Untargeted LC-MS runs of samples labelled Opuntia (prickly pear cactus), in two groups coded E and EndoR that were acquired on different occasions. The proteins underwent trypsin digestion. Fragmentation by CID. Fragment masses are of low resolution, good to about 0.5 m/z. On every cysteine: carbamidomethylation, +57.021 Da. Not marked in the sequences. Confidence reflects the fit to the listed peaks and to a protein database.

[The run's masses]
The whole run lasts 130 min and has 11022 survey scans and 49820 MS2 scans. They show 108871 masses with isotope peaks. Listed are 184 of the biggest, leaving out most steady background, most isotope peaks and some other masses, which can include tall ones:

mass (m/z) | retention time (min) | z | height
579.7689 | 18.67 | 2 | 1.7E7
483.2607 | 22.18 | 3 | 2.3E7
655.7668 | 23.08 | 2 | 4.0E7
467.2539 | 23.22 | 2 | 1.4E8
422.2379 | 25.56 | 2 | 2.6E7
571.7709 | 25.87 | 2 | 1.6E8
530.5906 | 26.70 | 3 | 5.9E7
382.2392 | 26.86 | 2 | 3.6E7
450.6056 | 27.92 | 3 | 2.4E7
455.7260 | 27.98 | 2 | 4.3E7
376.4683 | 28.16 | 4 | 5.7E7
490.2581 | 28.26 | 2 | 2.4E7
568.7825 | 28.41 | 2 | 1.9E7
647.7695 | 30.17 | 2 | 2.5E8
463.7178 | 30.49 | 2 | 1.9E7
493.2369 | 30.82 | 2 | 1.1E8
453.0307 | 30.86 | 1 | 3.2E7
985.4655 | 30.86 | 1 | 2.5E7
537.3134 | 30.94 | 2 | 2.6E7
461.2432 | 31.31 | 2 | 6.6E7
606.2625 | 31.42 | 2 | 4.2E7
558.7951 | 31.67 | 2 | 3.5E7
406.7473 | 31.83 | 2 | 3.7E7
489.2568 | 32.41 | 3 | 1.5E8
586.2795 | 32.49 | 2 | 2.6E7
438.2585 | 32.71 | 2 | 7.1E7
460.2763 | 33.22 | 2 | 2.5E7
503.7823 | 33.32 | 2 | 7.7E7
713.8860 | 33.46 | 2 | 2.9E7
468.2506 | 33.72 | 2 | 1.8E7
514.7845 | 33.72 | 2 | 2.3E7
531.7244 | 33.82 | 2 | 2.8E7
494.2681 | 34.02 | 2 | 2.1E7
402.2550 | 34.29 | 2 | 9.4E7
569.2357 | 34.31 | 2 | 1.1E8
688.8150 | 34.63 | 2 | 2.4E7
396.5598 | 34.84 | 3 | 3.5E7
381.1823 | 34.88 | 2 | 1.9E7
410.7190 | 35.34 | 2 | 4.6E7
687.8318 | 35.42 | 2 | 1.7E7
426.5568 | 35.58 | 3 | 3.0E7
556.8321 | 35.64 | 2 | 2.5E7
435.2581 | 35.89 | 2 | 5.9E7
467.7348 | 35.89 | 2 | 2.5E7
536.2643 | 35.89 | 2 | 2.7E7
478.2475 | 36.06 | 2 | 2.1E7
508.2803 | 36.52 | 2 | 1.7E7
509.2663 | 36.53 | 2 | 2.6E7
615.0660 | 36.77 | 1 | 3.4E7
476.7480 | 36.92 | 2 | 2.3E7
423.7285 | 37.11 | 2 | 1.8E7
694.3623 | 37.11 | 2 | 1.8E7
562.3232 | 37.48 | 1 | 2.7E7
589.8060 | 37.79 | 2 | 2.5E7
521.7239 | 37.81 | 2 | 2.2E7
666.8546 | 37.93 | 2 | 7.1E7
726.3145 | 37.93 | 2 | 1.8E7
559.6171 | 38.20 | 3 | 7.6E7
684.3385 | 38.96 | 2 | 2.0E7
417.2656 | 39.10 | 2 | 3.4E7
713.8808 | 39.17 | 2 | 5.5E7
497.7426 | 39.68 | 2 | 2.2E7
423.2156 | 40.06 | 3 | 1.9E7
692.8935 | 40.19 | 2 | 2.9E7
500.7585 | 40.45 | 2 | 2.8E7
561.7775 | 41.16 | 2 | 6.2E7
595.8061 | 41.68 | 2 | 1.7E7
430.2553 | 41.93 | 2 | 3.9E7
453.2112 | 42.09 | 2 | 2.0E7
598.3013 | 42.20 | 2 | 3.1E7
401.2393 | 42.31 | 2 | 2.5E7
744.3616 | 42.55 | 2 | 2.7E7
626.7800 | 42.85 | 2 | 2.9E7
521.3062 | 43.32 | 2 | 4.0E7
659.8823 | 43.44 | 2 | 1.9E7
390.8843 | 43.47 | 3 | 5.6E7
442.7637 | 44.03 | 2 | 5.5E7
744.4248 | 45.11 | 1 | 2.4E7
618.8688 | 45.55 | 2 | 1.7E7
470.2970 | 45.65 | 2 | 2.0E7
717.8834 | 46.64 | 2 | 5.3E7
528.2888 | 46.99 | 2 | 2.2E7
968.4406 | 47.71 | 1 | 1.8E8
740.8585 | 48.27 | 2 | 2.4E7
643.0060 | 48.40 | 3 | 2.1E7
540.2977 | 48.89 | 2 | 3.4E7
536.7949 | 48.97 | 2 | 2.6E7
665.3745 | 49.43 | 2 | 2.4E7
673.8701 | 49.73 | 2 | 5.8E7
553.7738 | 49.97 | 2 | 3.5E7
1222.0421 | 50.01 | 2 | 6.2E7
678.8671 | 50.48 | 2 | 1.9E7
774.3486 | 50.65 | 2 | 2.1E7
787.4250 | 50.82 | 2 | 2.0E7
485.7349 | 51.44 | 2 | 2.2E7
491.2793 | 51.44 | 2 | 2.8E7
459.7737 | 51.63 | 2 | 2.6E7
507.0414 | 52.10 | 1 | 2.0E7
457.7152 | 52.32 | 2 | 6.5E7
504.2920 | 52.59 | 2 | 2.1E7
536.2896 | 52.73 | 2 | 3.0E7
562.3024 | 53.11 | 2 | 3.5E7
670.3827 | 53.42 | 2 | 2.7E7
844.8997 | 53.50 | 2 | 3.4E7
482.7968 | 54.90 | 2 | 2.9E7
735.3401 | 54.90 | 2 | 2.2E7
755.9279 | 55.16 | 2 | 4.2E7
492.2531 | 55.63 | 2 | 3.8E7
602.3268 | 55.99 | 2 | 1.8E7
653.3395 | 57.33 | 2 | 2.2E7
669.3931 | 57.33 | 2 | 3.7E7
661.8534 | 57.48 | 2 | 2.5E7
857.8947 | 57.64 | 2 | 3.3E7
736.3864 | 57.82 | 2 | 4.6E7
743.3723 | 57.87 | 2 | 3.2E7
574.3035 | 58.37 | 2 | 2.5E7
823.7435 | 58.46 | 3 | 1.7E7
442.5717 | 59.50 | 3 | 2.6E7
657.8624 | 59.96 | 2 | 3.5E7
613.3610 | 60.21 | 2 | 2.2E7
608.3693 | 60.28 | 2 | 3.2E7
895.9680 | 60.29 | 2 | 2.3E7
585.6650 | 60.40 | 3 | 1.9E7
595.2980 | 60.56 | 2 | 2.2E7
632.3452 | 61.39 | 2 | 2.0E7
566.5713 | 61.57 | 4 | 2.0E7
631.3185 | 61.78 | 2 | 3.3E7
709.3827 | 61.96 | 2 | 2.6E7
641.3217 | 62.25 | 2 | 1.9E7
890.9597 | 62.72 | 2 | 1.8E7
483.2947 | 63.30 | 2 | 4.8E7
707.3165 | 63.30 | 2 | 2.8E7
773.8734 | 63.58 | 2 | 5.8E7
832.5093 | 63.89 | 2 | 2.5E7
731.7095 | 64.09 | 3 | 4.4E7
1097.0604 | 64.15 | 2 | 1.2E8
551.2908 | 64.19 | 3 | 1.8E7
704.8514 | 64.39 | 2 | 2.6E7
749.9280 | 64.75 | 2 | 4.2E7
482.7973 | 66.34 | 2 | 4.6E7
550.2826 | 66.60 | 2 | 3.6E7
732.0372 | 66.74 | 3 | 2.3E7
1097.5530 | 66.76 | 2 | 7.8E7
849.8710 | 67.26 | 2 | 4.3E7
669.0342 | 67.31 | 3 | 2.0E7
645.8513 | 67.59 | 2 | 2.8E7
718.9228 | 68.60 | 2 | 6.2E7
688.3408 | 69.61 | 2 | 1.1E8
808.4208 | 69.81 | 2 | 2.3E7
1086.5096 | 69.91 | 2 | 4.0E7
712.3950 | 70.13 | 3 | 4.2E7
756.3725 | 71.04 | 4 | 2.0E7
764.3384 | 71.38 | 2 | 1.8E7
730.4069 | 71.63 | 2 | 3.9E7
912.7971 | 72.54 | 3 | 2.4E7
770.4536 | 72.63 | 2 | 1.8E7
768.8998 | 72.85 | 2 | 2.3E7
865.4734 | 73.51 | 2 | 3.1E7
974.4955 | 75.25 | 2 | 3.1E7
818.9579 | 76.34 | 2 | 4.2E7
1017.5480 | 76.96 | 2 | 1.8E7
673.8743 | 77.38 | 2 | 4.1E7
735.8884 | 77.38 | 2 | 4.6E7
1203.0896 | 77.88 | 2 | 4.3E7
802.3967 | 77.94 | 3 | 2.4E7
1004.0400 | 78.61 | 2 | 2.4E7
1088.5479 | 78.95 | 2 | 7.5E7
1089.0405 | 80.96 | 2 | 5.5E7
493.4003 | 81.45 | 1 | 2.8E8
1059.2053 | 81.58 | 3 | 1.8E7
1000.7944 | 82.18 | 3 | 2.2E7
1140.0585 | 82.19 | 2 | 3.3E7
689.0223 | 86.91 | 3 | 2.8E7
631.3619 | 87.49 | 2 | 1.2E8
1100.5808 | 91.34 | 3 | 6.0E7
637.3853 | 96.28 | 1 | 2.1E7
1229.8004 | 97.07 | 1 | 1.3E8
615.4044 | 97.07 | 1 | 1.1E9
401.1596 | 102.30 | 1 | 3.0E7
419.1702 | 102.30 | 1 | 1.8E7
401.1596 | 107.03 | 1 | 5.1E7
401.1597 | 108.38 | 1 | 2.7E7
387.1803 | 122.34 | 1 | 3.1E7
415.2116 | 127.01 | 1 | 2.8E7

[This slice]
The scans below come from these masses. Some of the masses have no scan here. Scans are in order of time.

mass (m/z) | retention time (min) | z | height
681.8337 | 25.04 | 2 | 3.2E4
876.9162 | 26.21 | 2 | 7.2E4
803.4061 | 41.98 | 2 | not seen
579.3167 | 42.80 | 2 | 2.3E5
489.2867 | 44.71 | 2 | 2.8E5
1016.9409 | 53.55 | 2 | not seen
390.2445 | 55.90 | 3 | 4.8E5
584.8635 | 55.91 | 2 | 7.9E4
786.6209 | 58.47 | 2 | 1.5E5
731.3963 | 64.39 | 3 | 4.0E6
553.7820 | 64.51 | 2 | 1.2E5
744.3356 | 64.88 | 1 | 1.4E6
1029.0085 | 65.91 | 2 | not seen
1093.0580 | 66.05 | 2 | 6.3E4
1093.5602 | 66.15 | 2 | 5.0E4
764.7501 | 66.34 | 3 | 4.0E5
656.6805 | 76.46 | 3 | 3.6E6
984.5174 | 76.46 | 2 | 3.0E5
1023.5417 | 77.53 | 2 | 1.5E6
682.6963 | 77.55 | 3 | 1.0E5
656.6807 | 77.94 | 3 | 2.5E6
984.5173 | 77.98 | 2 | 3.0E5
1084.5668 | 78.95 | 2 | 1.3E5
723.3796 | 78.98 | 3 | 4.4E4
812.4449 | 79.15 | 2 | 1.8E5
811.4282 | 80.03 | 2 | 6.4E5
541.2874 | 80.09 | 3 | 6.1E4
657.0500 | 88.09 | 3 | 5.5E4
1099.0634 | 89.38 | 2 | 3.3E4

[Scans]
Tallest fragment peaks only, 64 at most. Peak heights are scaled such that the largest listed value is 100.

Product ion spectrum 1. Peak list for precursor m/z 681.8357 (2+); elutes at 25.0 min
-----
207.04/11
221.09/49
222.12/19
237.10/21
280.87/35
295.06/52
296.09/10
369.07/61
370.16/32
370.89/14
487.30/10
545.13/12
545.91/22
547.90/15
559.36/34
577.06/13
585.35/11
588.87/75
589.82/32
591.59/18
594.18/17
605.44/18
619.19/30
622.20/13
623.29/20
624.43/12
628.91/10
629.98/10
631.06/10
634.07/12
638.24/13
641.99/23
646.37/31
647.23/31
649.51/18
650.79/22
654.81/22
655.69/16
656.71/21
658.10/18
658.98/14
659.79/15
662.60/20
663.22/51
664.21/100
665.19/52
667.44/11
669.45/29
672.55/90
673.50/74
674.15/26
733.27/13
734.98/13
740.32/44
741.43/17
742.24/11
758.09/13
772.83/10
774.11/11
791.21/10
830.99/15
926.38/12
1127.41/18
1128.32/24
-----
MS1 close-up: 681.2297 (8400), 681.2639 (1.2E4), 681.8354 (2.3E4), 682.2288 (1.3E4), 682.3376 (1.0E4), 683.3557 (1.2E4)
Ion assignments: nothing assigned
Peptide call: none found

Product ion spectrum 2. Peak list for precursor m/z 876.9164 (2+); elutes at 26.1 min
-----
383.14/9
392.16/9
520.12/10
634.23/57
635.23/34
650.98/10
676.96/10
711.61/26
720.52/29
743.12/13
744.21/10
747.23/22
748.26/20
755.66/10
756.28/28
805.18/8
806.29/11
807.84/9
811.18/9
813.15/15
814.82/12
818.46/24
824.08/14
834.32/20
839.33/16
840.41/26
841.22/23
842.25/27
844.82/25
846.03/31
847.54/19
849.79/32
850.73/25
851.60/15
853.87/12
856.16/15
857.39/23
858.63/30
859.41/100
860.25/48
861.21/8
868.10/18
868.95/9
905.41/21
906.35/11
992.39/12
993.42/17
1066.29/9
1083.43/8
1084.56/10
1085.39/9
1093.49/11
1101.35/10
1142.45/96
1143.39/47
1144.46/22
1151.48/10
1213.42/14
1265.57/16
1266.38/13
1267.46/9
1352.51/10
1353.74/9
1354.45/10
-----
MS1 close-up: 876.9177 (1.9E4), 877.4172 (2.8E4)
Ion assignments:
| m/z | ion |
|---|---|
| 392.16 | y4 |
| 520.12 | y5 |
| 634.23 | y6 |
| 747.23 | y7 |
| 818.46 | y8 |
| 905.41 | y9 |
| 992.39 | y10 |
| 1093.49 | y11 |
| 1265.57 | y13 |
| 1352.51 | y14 |
| 676.96 | y14++ |
| 720.52 | y15++ |
| 383.14 | b4-H2O |
| 743.12 | b8-H2O |
| 868.10 | prec-H2O++ |
| 906.35 | y9 M+1 |
| 1266.38 | y13 M+1 |
Peptide call: ELASSN[Deamidated]GTSSAINQSSAK
Est. probability: 0.90

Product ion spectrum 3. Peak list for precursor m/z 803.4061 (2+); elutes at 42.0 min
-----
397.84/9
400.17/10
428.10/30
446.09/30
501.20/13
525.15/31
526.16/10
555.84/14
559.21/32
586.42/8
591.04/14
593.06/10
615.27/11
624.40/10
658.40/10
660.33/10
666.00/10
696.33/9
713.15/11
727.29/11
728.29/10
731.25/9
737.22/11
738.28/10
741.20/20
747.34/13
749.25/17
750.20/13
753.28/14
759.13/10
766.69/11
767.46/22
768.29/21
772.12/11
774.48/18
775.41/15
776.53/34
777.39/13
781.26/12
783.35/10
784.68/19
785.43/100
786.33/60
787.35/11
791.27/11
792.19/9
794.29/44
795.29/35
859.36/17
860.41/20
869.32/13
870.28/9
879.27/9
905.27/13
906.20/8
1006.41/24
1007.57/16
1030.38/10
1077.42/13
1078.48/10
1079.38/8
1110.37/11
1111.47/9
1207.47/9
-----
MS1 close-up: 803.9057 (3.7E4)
Ion assignments:
| m/z | ion |
|---|---|
| 727.29 | y6 |
| 869.32 | y8 |
| 1006.41 | y9 |
| 1077.42 | y10 |
| 660.33 | y12++ |
| 400.17 | b4 |
| 737.22 | b7 |
| 879.27 | b9 |
| 501.20 | a5 |
| 794.29 | prec-H2O++ |
| 870.28 | y8 M+1 |
| 1007.57 | y9 M+1 |
| 1078.48 | y10 M+1 |
Peptide call: SQALEAHAASFAQFK
Est. probability: 0.80

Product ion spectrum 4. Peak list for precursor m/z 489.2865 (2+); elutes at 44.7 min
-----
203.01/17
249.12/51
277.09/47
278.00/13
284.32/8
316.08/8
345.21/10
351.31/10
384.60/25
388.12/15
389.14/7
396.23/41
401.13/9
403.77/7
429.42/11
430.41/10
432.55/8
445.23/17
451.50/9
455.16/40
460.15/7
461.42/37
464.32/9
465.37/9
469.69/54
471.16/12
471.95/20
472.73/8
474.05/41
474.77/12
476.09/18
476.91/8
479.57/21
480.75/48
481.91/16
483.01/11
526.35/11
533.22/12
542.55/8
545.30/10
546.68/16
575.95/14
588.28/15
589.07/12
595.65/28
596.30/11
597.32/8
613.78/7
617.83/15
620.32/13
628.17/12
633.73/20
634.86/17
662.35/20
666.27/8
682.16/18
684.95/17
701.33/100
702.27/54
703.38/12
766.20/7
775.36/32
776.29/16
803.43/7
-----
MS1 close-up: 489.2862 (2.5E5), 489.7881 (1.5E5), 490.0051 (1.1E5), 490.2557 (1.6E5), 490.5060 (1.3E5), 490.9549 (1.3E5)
Ion assignments:
| m/z | ion |
|---|---|
| 460.15 | y4 |
| 588.28 | y5 |
| 701.33 | y6 |
| 351.31 | y6++ |
| 277.09 | b2 |
| 249.12 | a2 |
| 803.43 | a7 |
Peptide call: YLLQAIEK
Est. probability: 0.65

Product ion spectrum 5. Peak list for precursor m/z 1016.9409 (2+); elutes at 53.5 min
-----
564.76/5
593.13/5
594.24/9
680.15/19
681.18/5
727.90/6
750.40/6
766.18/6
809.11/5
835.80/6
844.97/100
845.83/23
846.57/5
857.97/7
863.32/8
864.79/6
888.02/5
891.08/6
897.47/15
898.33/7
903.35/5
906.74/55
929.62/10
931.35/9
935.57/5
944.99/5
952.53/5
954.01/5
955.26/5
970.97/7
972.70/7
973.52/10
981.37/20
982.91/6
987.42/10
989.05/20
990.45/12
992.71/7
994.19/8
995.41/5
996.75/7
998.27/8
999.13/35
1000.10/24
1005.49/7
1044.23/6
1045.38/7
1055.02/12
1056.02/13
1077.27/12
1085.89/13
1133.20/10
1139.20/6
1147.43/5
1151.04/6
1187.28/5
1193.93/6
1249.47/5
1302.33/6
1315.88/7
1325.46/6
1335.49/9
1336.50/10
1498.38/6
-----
Ion assignments:
| m/z | ion |
|---|---|
| 593.13 | y5 |
| 680.15 | y6 |
| 987.42 | y9 |
| 1335.49 | y13 |
| 857.97 | y16++ |
| 906.74 | y17++ |
| 1045.38 | b10 |
| 897.47 | y17-H2O++ |
| 766.18 | b7-H2O |
| 681.18 | y6 M+1 |
Peptide call: GYPDTYSGFGSGYSPASYR as its M+1 isotope
Est. probability: 0.60

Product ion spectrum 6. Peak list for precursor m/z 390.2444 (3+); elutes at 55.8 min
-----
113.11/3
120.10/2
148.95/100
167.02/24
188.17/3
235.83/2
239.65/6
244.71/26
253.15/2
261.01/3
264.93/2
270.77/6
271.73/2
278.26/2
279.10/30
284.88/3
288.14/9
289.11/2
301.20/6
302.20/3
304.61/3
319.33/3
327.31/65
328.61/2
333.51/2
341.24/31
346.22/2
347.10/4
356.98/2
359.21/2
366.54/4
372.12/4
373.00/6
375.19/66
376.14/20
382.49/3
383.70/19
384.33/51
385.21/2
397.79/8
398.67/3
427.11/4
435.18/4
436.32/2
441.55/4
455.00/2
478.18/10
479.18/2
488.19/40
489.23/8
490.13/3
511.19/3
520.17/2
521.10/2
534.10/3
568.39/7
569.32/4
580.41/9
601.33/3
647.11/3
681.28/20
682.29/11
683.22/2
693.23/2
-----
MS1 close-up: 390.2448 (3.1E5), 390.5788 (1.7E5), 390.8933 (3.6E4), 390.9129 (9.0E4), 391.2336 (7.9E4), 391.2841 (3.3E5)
Ion assignments:
| m/z | ion |
|---|---|
| 288.14 | y2 |
| 375.19 | y3 |
| 488.19 | y4 |
| 244.71 | y4++ |
| 601.33 | y5 |
| 301.20 | y5++ |
| 261.01 | b2 |
| 568.39 | b5 |
| 681.28 | b6 |
| 341.24 | b6++ |
| 397.79 | b7++ |
| 384.33 | prec-H2O+++ |
| 376.14 | y3 M+1 |
| 489.23 | y4 M+1 |
| 682.29 | b6 M+1 |
Peptide call: FIHGLILSIR
Est. probability: 0.99

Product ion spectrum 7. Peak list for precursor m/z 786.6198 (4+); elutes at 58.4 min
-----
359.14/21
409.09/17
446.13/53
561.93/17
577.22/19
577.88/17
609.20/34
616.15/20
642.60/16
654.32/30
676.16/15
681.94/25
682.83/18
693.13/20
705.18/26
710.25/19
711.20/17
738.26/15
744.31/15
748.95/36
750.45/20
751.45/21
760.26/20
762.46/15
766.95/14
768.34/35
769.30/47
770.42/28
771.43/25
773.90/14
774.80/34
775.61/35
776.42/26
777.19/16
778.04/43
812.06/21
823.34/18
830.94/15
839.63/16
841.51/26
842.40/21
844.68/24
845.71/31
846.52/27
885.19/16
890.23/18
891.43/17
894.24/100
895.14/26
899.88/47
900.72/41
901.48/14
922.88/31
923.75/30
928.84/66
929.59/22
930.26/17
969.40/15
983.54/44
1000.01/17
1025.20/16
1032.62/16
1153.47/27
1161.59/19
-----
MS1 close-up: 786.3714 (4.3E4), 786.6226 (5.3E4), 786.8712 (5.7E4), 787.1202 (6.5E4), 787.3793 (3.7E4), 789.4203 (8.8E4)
Ion assignments:
| m/z | ion |
|---|---|
| 359.14 | y3 |
| 446.13 | y4 |
| 609.20 | y5 |
| 710.25 | y6 |
| 823.34 | y7 |
| 748.95 | b13++ |
| 654.32 | b16+++ |
| 845.71 | b21+++ |
| 899.88 | b22+++ |
| 928.84 | b23+++ |
Peptide call: IRDSCPDKPDAQIWYNSCLLTYSPDK as its M+1 isotope
Est. probability: 0.65
Could also be: IRDSCPDKPDAQIWYN[Deamidated]SCLLTYSPDK [0.10]; IRDSCPDKPDAQ[Deamidated]IWYNSCLLTYSPDK [0.10]

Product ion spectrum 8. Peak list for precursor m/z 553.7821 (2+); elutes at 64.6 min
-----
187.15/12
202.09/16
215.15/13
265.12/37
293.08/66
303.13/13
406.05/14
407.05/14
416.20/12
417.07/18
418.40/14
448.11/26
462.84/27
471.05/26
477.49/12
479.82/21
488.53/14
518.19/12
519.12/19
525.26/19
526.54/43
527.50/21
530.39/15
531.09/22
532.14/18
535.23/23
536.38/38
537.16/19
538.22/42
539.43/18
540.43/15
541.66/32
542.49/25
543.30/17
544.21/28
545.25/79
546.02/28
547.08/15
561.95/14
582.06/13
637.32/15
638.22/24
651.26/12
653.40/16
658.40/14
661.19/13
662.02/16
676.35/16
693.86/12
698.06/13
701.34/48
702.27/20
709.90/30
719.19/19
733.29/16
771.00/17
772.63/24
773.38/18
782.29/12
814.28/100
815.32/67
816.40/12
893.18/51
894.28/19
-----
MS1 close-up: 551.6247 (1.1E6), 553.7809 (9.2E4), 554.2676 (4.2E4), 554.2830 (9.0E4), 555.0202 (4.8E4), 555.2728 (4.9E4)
Ion assignments:
| m/z | ion |
|---|---|
| 538.22 | y4 |
| 701.34 | y5 |
| 814.28 | y6 |
| 293.08 | b2 |
| 406.05 | b3 |
| 265.12 | a2 |
| 702.27 | y5 M+1 |
| 815.32 | y6 M+1 |
Peptide call: YELYPFFK
Est. probability: 0.15
Could also be: YEIYPFFK [0.15]

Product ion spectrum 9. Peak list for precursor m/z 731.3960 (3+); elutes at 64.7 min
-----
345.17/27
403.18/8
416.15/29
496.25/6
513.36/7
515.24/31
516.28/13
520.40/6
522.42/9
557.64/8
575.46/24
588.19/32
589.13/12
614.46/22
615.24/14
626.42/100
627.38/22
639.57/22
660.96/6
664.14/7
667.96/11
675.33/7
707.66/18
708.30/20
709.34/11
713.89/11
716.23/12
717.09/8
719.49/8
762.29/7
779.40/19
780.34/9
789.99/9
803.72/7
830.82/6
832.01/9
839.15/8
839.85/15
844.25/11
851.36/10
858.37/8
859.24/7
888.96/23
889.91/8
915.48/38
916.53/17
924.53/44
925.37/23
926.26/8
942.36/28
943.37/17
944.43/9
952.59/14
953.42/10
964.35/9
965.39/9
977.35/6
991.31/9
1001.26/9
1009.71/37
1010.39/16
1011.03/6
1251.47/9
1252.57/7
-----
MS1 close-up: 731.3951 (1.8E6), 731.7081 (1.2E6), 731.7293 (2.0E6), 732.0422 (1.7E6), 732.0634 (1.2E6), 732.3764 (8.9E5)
Ion assignments:
| m/z | ion |
|---|---|
| 345.17 | y3 |
| 416.15 | y4 |
| 515.24 | y5 |
| 614.46 | y6 |
| 858.37 | y8 |
| 915.48 | y9 |
| 522.42 | y10++ |
| 557.64 | y11++ |
| 851.36 | b7 |
| 575.46 | b10++ |
| 639.57 | b11++ |
| 667.96 | b12++ |
| 789.99 | b14++ |
| 839.85 | b15++ |
| 888.96 | b16++ |
| 924.53 | b17++ |
| 1009.71 | b19++ |
| 513.36 | y10-H2O++ |
| 516.28 | y5 M+1 |
| 916.53 | y9 M+1 |
Peptide call: KLYGEFLINAQGEDVVAGIR
Est. probability: 0.99

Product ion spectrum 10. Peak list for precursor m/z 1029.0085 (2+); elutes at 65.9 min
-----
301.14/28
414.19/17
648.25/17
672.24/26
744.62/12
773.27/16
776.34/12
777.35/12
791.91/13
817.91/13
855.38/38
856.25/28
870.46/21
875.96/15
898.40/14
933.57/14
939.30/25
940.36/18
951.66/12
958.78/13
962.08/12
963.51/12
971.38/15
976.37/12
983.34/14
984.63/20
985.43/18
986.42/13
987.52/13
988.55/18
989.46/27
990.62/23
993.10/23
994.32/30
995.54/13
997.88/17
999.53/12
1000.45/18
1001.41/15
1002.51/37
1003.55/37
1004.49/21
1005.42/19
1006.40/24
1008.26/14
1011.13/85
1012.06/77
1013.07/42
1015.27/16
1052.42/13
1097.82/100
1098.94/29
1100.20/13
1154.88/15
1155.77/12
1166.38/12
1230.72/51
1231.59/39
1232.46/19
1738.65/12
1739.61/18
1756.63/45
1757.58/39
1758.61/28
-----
Ion assignments:
| m/z | ion |
|---|---|
| 301.14 | y3 |
| 414.19 | y4 |
| 648.25 | y6 |
| 776.34 | y7 |
| 939.30 | y8 |
| 1052.42 | y9 |
| 1756.63 | b15 |
| 1739.61 | b15-NH3 |
| 1738.65 | b15-H2O or y15-NH3 |
| 940.36 | y8 M+1 |
| 1757.58 | b15 M+1 |
Peptide call: VTTTQTEDELYQSFLPGK
Est. probability: 0.90

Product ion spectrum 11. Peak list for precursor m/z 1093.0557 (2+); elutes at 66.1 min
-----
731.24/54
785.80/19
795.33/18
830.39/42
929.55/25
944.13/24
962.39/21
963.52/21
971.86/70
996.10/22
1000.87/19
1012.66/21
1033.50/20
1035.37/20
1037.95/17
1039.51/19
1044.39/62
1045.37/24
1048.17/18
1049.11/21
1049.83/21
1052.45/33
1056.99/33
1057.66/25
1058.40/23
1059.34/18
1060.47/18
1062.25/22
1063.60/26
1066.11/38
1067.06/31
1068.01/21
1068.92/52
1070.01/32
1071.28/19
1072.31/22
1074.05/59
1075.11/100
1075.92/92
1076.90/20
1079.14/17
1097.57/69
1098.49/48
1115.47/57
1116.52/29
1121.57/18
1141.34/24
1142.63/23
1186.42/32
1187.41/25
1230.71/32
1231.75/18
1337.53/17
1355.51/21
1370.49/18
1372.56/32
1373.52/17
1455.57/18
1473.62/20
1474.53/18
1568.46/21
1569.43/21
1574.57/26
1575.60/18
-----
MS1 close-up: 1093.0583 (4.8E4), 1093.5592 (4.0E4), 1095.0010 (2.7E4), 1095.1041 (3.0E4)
Ion assignments:
| m/z | ion |
|---|---|
| 731.24 | y6 |
| 830.39 | y7 |
| 1044.39 | y9 |
| 1115.47 | y10 |
| 1186.42 | y11 |
| 1372.56 | y13 |
| 1473.62 | y14 |
| 1574.57 | y15 |
| 1141.34 | b13 |
| 1455.57 | y14-H2O |
| 795.33 | b9-H2O |
| 1052.45 | b12-H2O |
| 1337.53 | b15-H2O |
| 929.55 | y18++ or y8 |
| 1355.51 | b15 or y13-NH3 |
| 1045.37 | y9 M+1 |
| 1116.52 | y10 M+1 |
| 1187.41 | y11 M+1 |
| 1373.52 | y13 M+1 |
| 1474.53 | y14 M+1 |
| 1575.60 | y15 M+1 |
Peptide call: GQAAVALTTGEAADVVNEELAR
Est. probability: 0.99

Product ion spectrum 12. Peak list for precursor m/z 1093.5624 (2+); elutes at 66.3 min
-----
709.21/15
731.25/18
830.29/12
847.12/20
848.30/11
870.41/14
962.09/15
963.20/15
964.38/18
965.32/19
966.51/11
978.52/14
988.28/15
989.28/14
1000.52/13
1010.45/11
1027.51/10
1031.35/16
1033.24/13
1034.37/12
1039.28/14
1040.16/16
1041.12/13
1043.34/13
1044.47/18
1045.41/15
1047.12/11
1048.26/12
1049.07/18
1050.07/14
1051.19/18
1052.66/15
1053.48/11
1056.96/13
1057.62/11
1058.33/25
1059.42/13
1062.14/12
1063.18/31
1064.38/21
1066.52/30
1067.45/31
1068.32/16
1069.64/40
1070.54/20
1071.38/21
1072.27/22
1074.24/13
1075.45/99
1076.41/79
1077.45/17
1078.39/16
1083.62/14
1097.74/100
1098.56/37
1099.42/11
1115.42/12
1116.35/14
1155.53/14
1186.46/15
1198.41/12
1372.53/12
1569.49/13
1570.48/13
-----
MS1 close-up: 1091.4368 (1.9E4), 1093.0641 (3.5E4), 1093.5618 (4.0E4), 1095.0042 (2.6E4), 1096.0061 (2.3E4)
Ion assignments:
| m/z | ion |
|---|---|
| 731.25 | y6 |
| 830.29 | y7 |
| 1044.47 | y9 |
| 1115.42 | y10 |
| 1186.46 | y11 |
| 1372.53 | y13 |
| 1000.52 | y20++ |
| 870.41 | b10 |
| 1045.41 | y9 M+1 |
Peptide call: GQAAVALTTGEAADVVNEELAR as its M+1 isotope
Est. probability: 0.80

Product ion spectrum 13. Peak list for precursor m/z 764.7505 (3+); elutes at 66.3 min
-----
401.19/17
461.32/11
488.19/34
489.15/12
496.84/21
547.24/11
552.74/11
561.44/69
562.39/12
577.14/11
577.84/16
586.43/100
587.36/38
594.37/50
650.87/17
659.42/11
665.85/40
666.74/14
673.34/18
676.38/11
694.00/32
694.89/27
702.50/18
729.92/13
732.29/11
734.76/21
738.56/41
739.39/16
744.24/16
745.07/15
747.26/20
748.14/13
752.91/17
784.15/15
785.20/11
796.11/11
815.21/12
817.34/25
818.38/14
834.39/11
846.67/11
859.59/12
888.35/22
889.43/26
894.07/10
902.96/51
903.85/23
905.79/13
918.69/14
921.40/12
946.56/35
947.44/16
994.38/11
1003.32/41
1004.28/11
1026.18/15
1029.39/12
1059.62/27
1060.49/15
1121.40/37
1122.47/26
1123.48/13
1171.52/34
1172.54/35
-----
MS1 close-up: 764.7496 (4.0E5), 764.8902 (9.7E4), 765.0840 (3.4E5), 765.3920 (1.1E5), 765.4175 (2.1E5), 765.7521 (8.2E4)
Ion assignments:
| m/z | ion |
|---|---|
| 401.19 | y3 |
| 488.19 | y4 |
| 817.34 | y7 |
| 888.35 | y8 |
| 1171.52 | y11 |
| 586.43 | y11++ |
| 650.87 | y12++ |
| 921.40 | b7 |
| 461.32 | b7++ |
| 496.84 | b8++ |
| 1121.40 | b9 |
| 561.44 | b9++ |
| 738.56 | b13++ |
| 796.11 | b14++ |
| 902.96 | b16++ |
| 946.56 | b17++ |
| 1003.32 | b18++ |
| 1059.62 | b19++ or y19-H2O++ |
| 489.15 | y4 M+1 |
| 818.38 | y7 M+1 |
| 1122.47 | b9 M+1 |
Peptide call: RFQQVYVAEPSVADTISILR
Est. probability: 0.99

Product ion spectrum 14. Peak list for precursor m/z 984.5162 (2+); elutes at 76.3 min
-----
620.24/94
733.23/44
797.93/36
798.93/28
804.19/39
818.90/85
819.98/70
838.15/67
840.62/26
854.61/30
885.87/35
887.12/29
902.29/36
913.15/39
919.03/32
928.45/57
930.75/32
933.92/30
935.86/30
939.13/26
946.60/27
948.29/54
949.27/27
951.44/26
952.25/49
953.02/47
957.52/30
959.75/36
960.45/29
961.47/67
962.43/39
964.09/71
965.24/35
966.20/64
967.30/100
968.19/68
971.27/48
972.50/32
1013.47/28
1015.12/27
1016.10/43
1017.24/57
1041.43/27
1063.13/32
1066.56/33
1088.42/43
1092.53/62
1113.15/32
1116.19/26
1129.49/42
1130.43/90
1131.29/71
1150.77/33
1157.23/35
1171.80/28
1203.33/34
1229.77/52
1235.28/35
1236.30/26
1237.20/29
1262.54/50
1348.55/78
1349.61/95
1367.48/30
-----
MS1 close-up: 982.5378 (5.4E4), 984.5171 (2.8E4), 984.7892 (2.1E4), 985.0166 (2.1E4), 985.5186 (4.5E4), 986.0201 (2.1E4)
Ion assignments:
| m/z | ion |
|---|---|
| 620.24 | y5 |
| 733.23 | y6 |
| 951.44 | y8 |
| 1066.56 | y9 |
| 797.93 | y13++ |
| 902.29 | b7 |
| 1088.42 | b9 |
| 1348.55 | b11 |
Peptide call: LFIIDYHDAFLPYVNK
Est. probability: 0.99

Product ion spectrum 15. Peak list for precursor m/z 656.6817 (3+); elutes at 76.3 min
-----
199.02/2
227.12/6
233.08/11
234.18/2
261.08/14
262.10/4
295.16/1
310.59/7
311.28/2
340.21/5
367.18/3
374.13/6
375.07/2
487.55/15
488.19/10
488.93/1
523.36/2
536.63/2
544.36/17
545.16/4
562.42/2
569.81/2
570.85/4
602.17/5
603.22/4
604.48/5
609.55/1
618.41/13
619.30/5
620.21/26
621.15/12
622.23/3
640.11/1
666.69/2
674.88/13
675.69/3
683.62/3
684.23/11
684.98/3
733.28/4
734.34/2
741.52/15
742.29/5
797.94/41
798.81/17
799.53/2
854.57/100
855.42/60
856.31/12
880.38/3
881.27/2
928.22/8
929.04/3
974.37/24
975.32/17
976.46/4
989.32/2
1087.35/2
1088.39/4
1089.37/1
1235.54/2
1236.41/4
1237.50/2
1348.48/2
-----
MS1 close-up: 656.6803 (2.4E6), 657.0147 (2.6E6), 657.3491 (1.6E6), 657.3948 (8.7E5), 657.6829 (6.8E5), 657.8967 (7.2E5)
Same neutral mass as scan 14, in a different charge state and at about the same time. Shared peaks include that scan's b9, y5, y6 and y13++.
Ion assignments:
| m/z | ion |
|---|---|
| 523.36 | y4 |
| 620.21 | y5 |
| 310.59 | y5++ |
| 733.28 | y6 |
| 367.18 | y6++ |
| 880.38 | y7 |
| 684.23 | y11++ |
| 741.52 | y12++ |
| 797.94 | y13++ |
| 374.13 | b3 |
| 1088.39 | b9 |
| 1235.54 | b10 |
| 618.41 | b10++ |
| 233.08 | a2 |
| 261.08 | y2 or b2 |
| 674.88 | b11++ or y11-H2O++ |
| 854.57 | b14++ or y14++ |
| 375.07 | b3 M+1 |
| 621.15 | y5 M+1 |
| 734.34 | y6 M+1 |
| 881.27 | y7 M+1 |
| 1089.37 | b9 M+1 |
Peptide call: LFIIDYHDAFLPYVNK
Est. probability: 0.99

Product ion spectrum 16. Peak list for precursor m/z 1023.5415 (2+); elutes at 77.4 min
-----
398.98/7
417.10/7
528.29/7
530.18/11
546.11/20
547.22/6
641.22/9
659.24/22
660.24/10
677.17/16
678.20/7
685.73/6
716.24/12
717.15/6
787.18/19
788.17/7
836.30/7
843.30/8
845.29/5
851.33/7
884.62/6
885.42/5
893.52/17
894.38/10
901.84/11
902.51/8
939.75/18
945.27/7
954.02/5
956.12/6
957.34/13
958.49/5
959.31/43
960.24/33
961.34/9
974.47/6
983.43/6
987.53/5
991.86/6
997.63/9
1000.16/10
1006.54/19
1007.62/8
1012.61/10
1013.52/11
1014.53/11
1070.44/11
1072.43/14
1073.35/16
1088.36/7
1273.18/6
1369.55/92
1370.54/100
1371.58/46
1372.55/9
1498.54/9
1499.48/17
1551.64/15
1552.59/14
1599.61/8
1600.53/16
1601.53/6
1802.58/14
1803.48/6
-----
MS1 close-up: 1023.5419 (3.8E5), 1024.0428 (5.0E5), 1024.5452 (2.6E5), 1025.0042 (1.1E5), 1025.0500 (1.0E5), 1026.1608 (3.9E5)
Ion assignments:
| m/z | ion |
|---|---|
| 417.10 | y3 |
| 716.24 | y6 |
| 787.18 | y7 |
| 902.51 | y8 |
| 959.31 | y9 |
| 1072.43 | y10 |
| 1369.55 | y13 |
| 1498.54 | y14 |
| 1599.61 | y15 |
| 893.52 | y17++ |
| 677.17 | b6 |
| 974.47 | b9 |
| 641.22 | y5-H2O |
| 843.30 | b8-H2O |
| 1370.54 | b14-NH3 |
| 530.18 | y4 or b5-H2O |
| 659.24 | y5 or b6-H2O |
| 678.20 | b6 M+1 |
| 717.15 | y6 M+1 |
| 788.17 | y7 M+1 |
| 960.24 | y9 M+1 |
| 1371.58 | b14-NH3 M+1 |
Peptide call: FLSVTEPSLLGDAGELEIR
Est. probability: 0.99

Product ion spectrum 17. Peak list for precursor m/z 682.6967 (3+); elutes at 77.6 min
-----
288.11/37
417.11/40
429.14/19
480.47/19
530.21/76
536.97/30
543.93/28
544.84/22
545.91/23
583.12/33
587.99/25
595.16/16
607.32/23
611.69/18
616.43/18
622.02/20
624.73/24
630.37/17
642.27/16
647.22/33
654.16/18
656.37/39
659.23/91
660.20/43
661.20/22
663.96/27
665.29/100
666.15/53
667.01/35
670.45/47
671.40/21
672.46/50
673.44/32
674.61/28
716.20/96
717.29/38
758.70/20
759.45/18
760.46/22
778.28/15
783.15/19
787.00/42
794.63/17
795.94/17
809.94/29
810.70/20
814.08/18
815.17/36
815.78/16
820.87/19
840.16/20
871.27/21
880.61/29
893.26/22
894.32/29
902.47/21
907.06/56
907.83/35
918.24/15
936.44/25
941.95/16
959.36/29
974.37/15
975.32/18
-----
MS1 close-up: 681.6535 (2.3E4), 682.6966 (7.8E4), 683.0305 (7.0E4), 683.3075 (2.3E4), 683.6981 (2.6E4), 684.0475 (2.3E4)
Same neutral mass as scan 16, in a different charge state and at about the same time. Recurring here: that scan's b9, y3, y6, y8, y9 and y17++.
Ion assignments:
| m/z | ion |
|---|---|
| 288.11 | y2 |
| 417.11 | y3 |
| 530.21 | y4 |
| 659.23 | y5 |
| 716.20 | y6 |
| 902.47 | y8 |
| 959.36 | y9 |
| 480.47 | y9++ |
| 536.97 | y10++ |
| 893.26 | y17++ |
| 974.37 | b9 |
| 630.37 | b12++ |
| 758.70 | b15++ |
| 815.17 | b16++ |
| 936.44 | b18++ |
| 642.27 | y5-NH3 |
| 429.14 | b4-H2O |
| 660.20 | y5 M+1 |
| 717.29 | y6 M+1 |
Peptide call: FLSVTEPSLLGDAGELEIR
Est. probability: 0.99

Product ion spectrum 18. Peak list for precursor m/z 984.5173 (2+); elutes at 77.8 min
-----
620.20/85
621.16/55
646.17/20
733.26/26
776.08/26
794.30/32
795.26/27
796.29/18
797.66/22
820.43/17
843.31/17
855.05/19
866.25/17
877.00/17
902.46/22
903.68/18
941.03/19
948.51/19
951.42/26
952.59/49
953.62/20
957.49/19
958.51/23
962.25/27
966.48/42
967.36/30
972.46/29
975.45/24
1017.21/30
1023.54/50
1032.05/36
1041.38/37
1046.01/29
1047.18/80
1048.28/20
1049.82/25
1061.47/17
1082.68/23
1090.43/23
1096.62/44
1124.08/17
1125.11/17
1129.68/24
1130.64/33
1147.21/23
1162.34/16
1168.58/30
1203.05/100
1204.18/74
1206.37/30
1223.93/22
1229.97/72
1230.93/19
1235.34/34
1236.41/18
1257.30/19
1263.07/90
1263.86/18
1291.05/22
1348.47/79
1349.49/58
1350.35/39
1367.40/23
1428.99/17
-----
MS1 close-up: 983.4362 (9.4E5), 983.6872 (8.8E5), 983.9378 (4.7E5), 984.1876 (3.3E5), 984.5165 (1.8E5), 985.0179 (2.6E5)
Same precursor as scan 14, but 2 min later. The peaks in common include scan 14's b11, y5, y6, y8 and y13++.
Ion assignments:
| m/z | ion |
|---|---|
| 620.20 | y5 |
| 733.26 | y6 |
| 951.42 | y8 |
| 797.66 | y13++ |
| 1017.21 | b8 |
| 1235.34 | b10 |
| 1348.47 | b11 |
| 975.45 | prec-H2O++ |
| 1236.41 | b10 M+1 |
| 1349.49 | b11 M+1 |
Peptide call: LFIIDYHDAFLPYVNK
Est. probability: 0.90

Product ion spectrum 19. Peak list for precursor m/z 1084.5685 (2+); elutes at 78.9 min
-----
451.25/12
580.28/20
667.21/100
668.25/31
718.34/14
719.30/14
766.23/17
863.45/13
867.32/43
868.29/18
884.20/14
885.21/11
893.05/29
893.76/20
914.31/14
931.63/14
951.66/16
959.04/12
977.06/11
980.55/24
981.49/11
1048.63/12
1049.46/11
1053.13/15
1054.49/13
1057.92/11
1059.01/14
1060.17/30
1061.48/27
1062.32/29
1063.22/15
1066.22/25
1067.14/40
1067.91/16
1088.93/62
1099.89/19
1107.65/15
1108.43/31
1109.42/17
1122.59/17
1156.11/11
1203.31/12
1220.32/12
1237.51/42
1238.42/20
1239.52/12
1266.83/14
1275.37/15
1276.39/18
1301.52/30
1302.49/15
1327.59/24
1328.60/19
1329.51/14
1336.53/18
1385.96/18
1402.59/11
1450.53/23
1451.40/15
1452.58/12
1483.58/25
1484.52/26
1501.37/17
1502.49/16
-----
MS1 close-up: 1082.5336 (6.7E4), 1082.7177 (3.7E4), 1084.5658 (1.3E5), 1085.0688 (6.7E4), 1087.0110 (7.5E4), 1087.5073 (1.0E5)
Ion assignments:
| m/z | ion |
|---|---|
| 451.25 | y3 |
| 580.28 | y4 |
| 667.21 | y5 |
| 766.23 | y6 |
| 867.32 | y7 |
| 980.55 | y8 |
| 1108.43 | y9 |
| 1237.51 | y10 |
| 1336.53 | y11 |
| 1450.53 | y12 |
| 718.34 | b6 |
| 1301.52 | b11 |
| 1402.59 | b12 |
| 914.31 | b8-NH3 |
| 1483.58 | b13-H2O |
| 668.25 | y5 M+1 |
| 868.29 | y7 M+1 |
| 981.49 | y8 M+1 |
| 1109.42 | y9 M+1 |
| 1238.42 | y10 M+1 |
| 1302.49 | b11 M+1 |
| 1451.40 | y12 M+1 |
Peptide call: VNVYELNVEQLTVSEYLR
Est. probability: 0.99

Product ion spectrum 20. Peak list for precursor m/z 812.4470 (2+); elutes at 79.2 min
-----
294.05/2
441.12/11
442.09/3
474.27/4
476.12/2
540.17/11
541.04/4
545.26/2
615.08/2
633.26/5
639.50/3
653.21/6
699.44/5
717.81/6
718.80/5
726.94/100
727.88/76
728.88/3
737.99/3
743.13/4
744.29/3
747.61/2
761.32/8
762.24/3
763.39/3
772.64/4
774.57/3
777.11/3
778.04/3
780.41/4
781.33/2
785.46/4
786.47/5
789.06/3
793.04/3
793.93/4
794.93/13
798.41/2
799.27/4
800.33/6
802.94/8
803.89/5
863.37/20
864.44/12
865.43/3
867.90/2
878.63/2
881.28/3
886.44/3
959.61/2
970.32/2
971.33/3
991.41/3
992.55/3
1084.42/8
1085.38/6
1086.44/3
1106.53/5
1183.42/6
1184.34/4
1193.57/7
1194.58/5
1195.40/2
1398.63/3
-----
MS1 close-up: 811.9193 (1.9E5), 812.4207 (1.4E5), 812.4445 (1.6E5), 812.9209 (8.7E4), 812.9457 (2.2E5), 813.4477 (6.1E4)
Ion assignments:
| m/z | ion |
|---|---|
| 294.05 | y2 |
| 441.12 | y3 |
| 540.17 | y4 |
| 653.21 | y5 |
| 863.37 | y7 |
| 991.41 | y8 |
| 1106.53 | y9 |
| 1193.57 | y10 |
| 633.26 | b6 |
| 761.32 | b7 |
| 971.33 | b9 |
| 1084.42 | b10 |
| 442.09 | y3 M+1 |
| 541.04 | y4 M+1 |
| 762.24 | b7 M+1 |
| 864.44 | y7 M+1 |
| 992.55 | y8 M+1 |
| 1085.38 | b10 M+1 |
| 1194.58 | y10 M+1 |
Peptide call: LLGFSDQPLLVM[Oxidation]FK
Est. probability: 0.99

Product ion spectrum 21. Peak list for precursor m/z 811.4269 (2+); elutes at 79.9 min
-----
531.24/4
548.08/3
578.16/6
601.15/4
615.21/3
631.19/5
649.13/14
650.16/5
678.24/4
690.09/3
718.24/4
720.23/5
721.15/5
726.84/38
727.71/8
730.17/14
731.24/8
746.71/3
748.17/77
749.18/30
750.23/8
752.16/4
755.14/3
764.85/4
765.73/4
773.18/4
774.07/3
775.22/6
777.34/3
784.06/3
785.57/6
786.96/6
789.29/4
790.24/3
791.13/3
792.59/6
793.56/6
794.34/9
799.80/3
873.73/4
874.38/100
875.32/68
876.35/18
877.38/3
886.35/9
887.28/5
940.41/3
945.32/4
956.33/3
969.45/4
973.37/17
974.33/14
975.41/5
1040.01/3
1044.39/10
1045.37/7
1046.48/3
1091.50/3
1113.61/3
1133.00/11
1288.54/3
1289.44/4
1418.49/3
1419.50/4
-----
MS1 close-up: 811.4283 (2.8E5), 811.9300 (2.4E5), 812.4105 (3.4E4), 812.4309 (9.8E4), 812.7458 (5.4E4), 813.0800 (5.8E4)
Ion assignments:
| m/z | ion |
|---|---|
| 531.24 | y5 |
| 678.24 | y6 |
| 777.34 | y7 |
| 874.38 | y8 |
| 973.37 | y9 |
| 1044.39 | y10 |
| 1288.54 | y12 |
| 726.84 | y13++ |
| 578.16 | b5 |
| 649.13 | b6 |
| 748.17 | b7 |
| 1091.50 | b10 |
| 1418.49 | b13 |
| 631.19 | b6-H2O |
| 730.17 | b7-H2O |
| 720.23 | a7 |
| 650.16 | b6 M+1 |
| 731.24 | b7-H2O M+1 |
| 749.18 | b7 M+1 |
| 875.32 | y8 M+1 |
| 1045.37 | y10 M+1 |
Peptide call: GLYDEAVPVFDVLGK
Est. probability: 0.99

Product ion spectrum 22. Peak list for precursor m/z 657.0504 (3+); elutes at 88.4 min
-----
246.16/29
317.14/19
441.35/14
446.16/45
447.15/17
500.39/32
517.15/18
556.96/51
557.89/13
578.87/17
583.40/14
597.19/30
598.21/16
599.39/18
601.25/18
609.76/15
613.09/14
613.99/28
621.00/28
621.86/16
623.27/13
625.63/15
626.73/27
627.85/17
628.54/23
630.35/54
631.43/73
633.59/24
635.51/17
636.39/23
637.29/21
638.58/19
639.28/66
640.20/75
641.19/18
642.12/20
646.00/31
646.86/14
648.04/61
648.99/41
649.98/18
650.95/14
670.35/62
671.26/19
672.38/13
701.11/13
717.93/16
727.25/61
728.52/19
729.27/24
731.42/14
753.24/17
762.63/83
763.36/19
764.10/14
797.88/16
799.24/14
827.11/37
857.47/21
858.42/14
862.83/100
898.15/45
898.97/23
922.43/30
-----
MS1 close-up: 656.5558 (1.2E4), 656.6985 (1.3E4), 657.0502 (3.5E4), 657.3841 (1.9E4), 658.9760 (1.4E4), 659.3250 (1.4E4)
Ion assignments:
| m/z | ion |
|---|---|
| 246.16 | y2 |
| 317.14 | y3 |
| 446.16 | y4 |
| 517.15 | y5 |
| 630.35 | y6 |
| 729.27 | y7 |
| 631.43 | b5 |
| 500.39 | b9++ |
| 621.00 | b11++ |
| 727.25 | b13++ |
| 762.63 | b14++ |
| 827.11 | b15++ |
| 862.83 | b16++ |
| 898.15 | b17++ |
| 556.96 | y11++ or b10++ |
| 670.35 | b12++ or y13++ |
| 857.47 | y8 or b7 |
| 447.15 | y4 M+1 |
Peptide call: RQAQFLLAAIQVIAEAAR
Est. probability: 0.99

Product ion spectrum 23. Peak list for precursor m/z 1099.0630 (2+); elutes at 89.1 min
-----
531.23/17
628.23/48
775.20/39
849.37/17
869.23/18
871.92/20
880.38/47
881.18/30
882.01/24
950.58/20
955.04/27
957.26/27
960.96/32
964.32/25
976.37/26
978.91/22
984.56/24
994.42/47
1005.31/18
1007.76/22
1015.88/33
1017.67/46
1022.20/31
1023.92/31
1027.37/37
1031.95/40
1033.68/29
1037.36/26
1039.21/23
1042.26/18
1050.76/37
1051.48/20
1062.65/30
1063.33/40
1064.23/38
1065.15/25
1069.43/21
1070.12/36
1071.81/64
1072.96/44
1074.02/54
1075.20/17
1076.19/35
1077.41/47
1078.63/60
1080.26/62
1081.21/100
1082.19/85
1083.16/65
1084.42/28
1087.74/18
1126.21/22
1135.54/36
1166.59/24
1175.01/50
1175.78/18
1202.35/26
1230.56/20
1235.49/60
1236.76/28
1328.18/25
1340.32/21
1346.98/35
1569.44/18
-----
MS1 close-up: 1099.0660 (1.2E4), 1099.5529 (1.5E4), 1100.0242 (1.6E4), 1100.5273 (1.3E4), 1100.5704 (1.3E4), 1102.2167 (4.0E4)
Ion assignments:
| m/z | ion |
|---|---|
| 964.32 | y8 |
| 849.37 | b8 |
Peptide call: VPGYVLGYVDLGTMIEVDTR
Est. probability: 0.30

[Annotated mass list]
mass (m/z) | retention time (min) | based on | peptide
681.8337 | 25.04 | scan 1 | unassigned
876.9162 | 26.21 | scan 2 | ELASSN[Deamidated]GTSSAINQSSAK
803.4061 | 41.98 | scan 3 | SQALEAHAASFAQFK (uncertain)
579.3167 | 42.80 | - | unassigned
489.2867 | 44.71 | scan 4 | YLLQAIEK (uncertain)
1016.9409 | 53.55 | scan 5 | GYPDTYSGFGSGYSPASYR as its M+1 isotope (uncertain)
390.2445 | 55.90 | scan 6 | FIHGLILSIR
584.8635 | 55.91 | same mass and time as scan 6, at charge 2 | FIHGLILSIR
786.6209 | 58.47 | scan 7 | IRDSCPDKPDAQIWYNSCLLTYSPDK as its M+1 isotope (uncertain)
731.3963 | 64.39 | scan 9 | KLYGEFLINAQGEDVVAGIR
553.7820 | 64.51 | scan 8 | YELYPFFK (only a guess)
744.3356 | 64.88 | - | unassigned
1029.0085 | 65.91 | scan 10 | VTTTQTEDELYQSFLPGK
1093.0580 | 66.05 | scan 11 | GQAAVALTTGEAADVVNEELAR
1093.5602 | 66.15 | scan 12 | GQAAVALTTGEAADVVNEELAR as its M+1 isotope (uncertain)
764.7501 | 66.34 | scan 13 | RFQQVYVAEPSVADTISILR
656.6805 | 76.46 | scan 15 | LFIIDYHDAFLPYVNK
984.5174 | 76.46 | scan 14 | LFIIDYHDAFLPYVNK
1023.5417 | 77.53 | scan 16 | FLSVTEPSLLGDAGELEIR
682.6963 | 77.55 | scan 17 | FLSVTEPSLLGDAGELEIR
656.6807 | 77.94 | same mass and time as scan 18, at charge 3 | LFIIDYHDAFLPYVNK
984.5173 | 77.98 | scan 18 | LFIIDYHDAFLPYVNK
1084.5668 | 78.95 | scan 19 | VNVYELNVEQLTVSEYLR
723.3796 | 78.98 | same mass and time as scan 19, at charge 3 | VNVYELNVEQLTVSEYLR
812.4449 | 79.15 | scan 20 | LLGFSDQPLLVM[Oxidation]FK
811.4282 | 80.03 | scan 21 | GLYDEAVPVFDVLGK
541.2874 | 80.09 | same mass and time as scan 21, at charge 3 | GLYDEAVPVFDVLGK
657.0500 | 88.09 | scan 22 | RQAQFLLAAIQVIAEAAR
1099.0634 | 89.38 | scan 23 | VPGYVLGYVDLGTMIEVDTR (only a guess)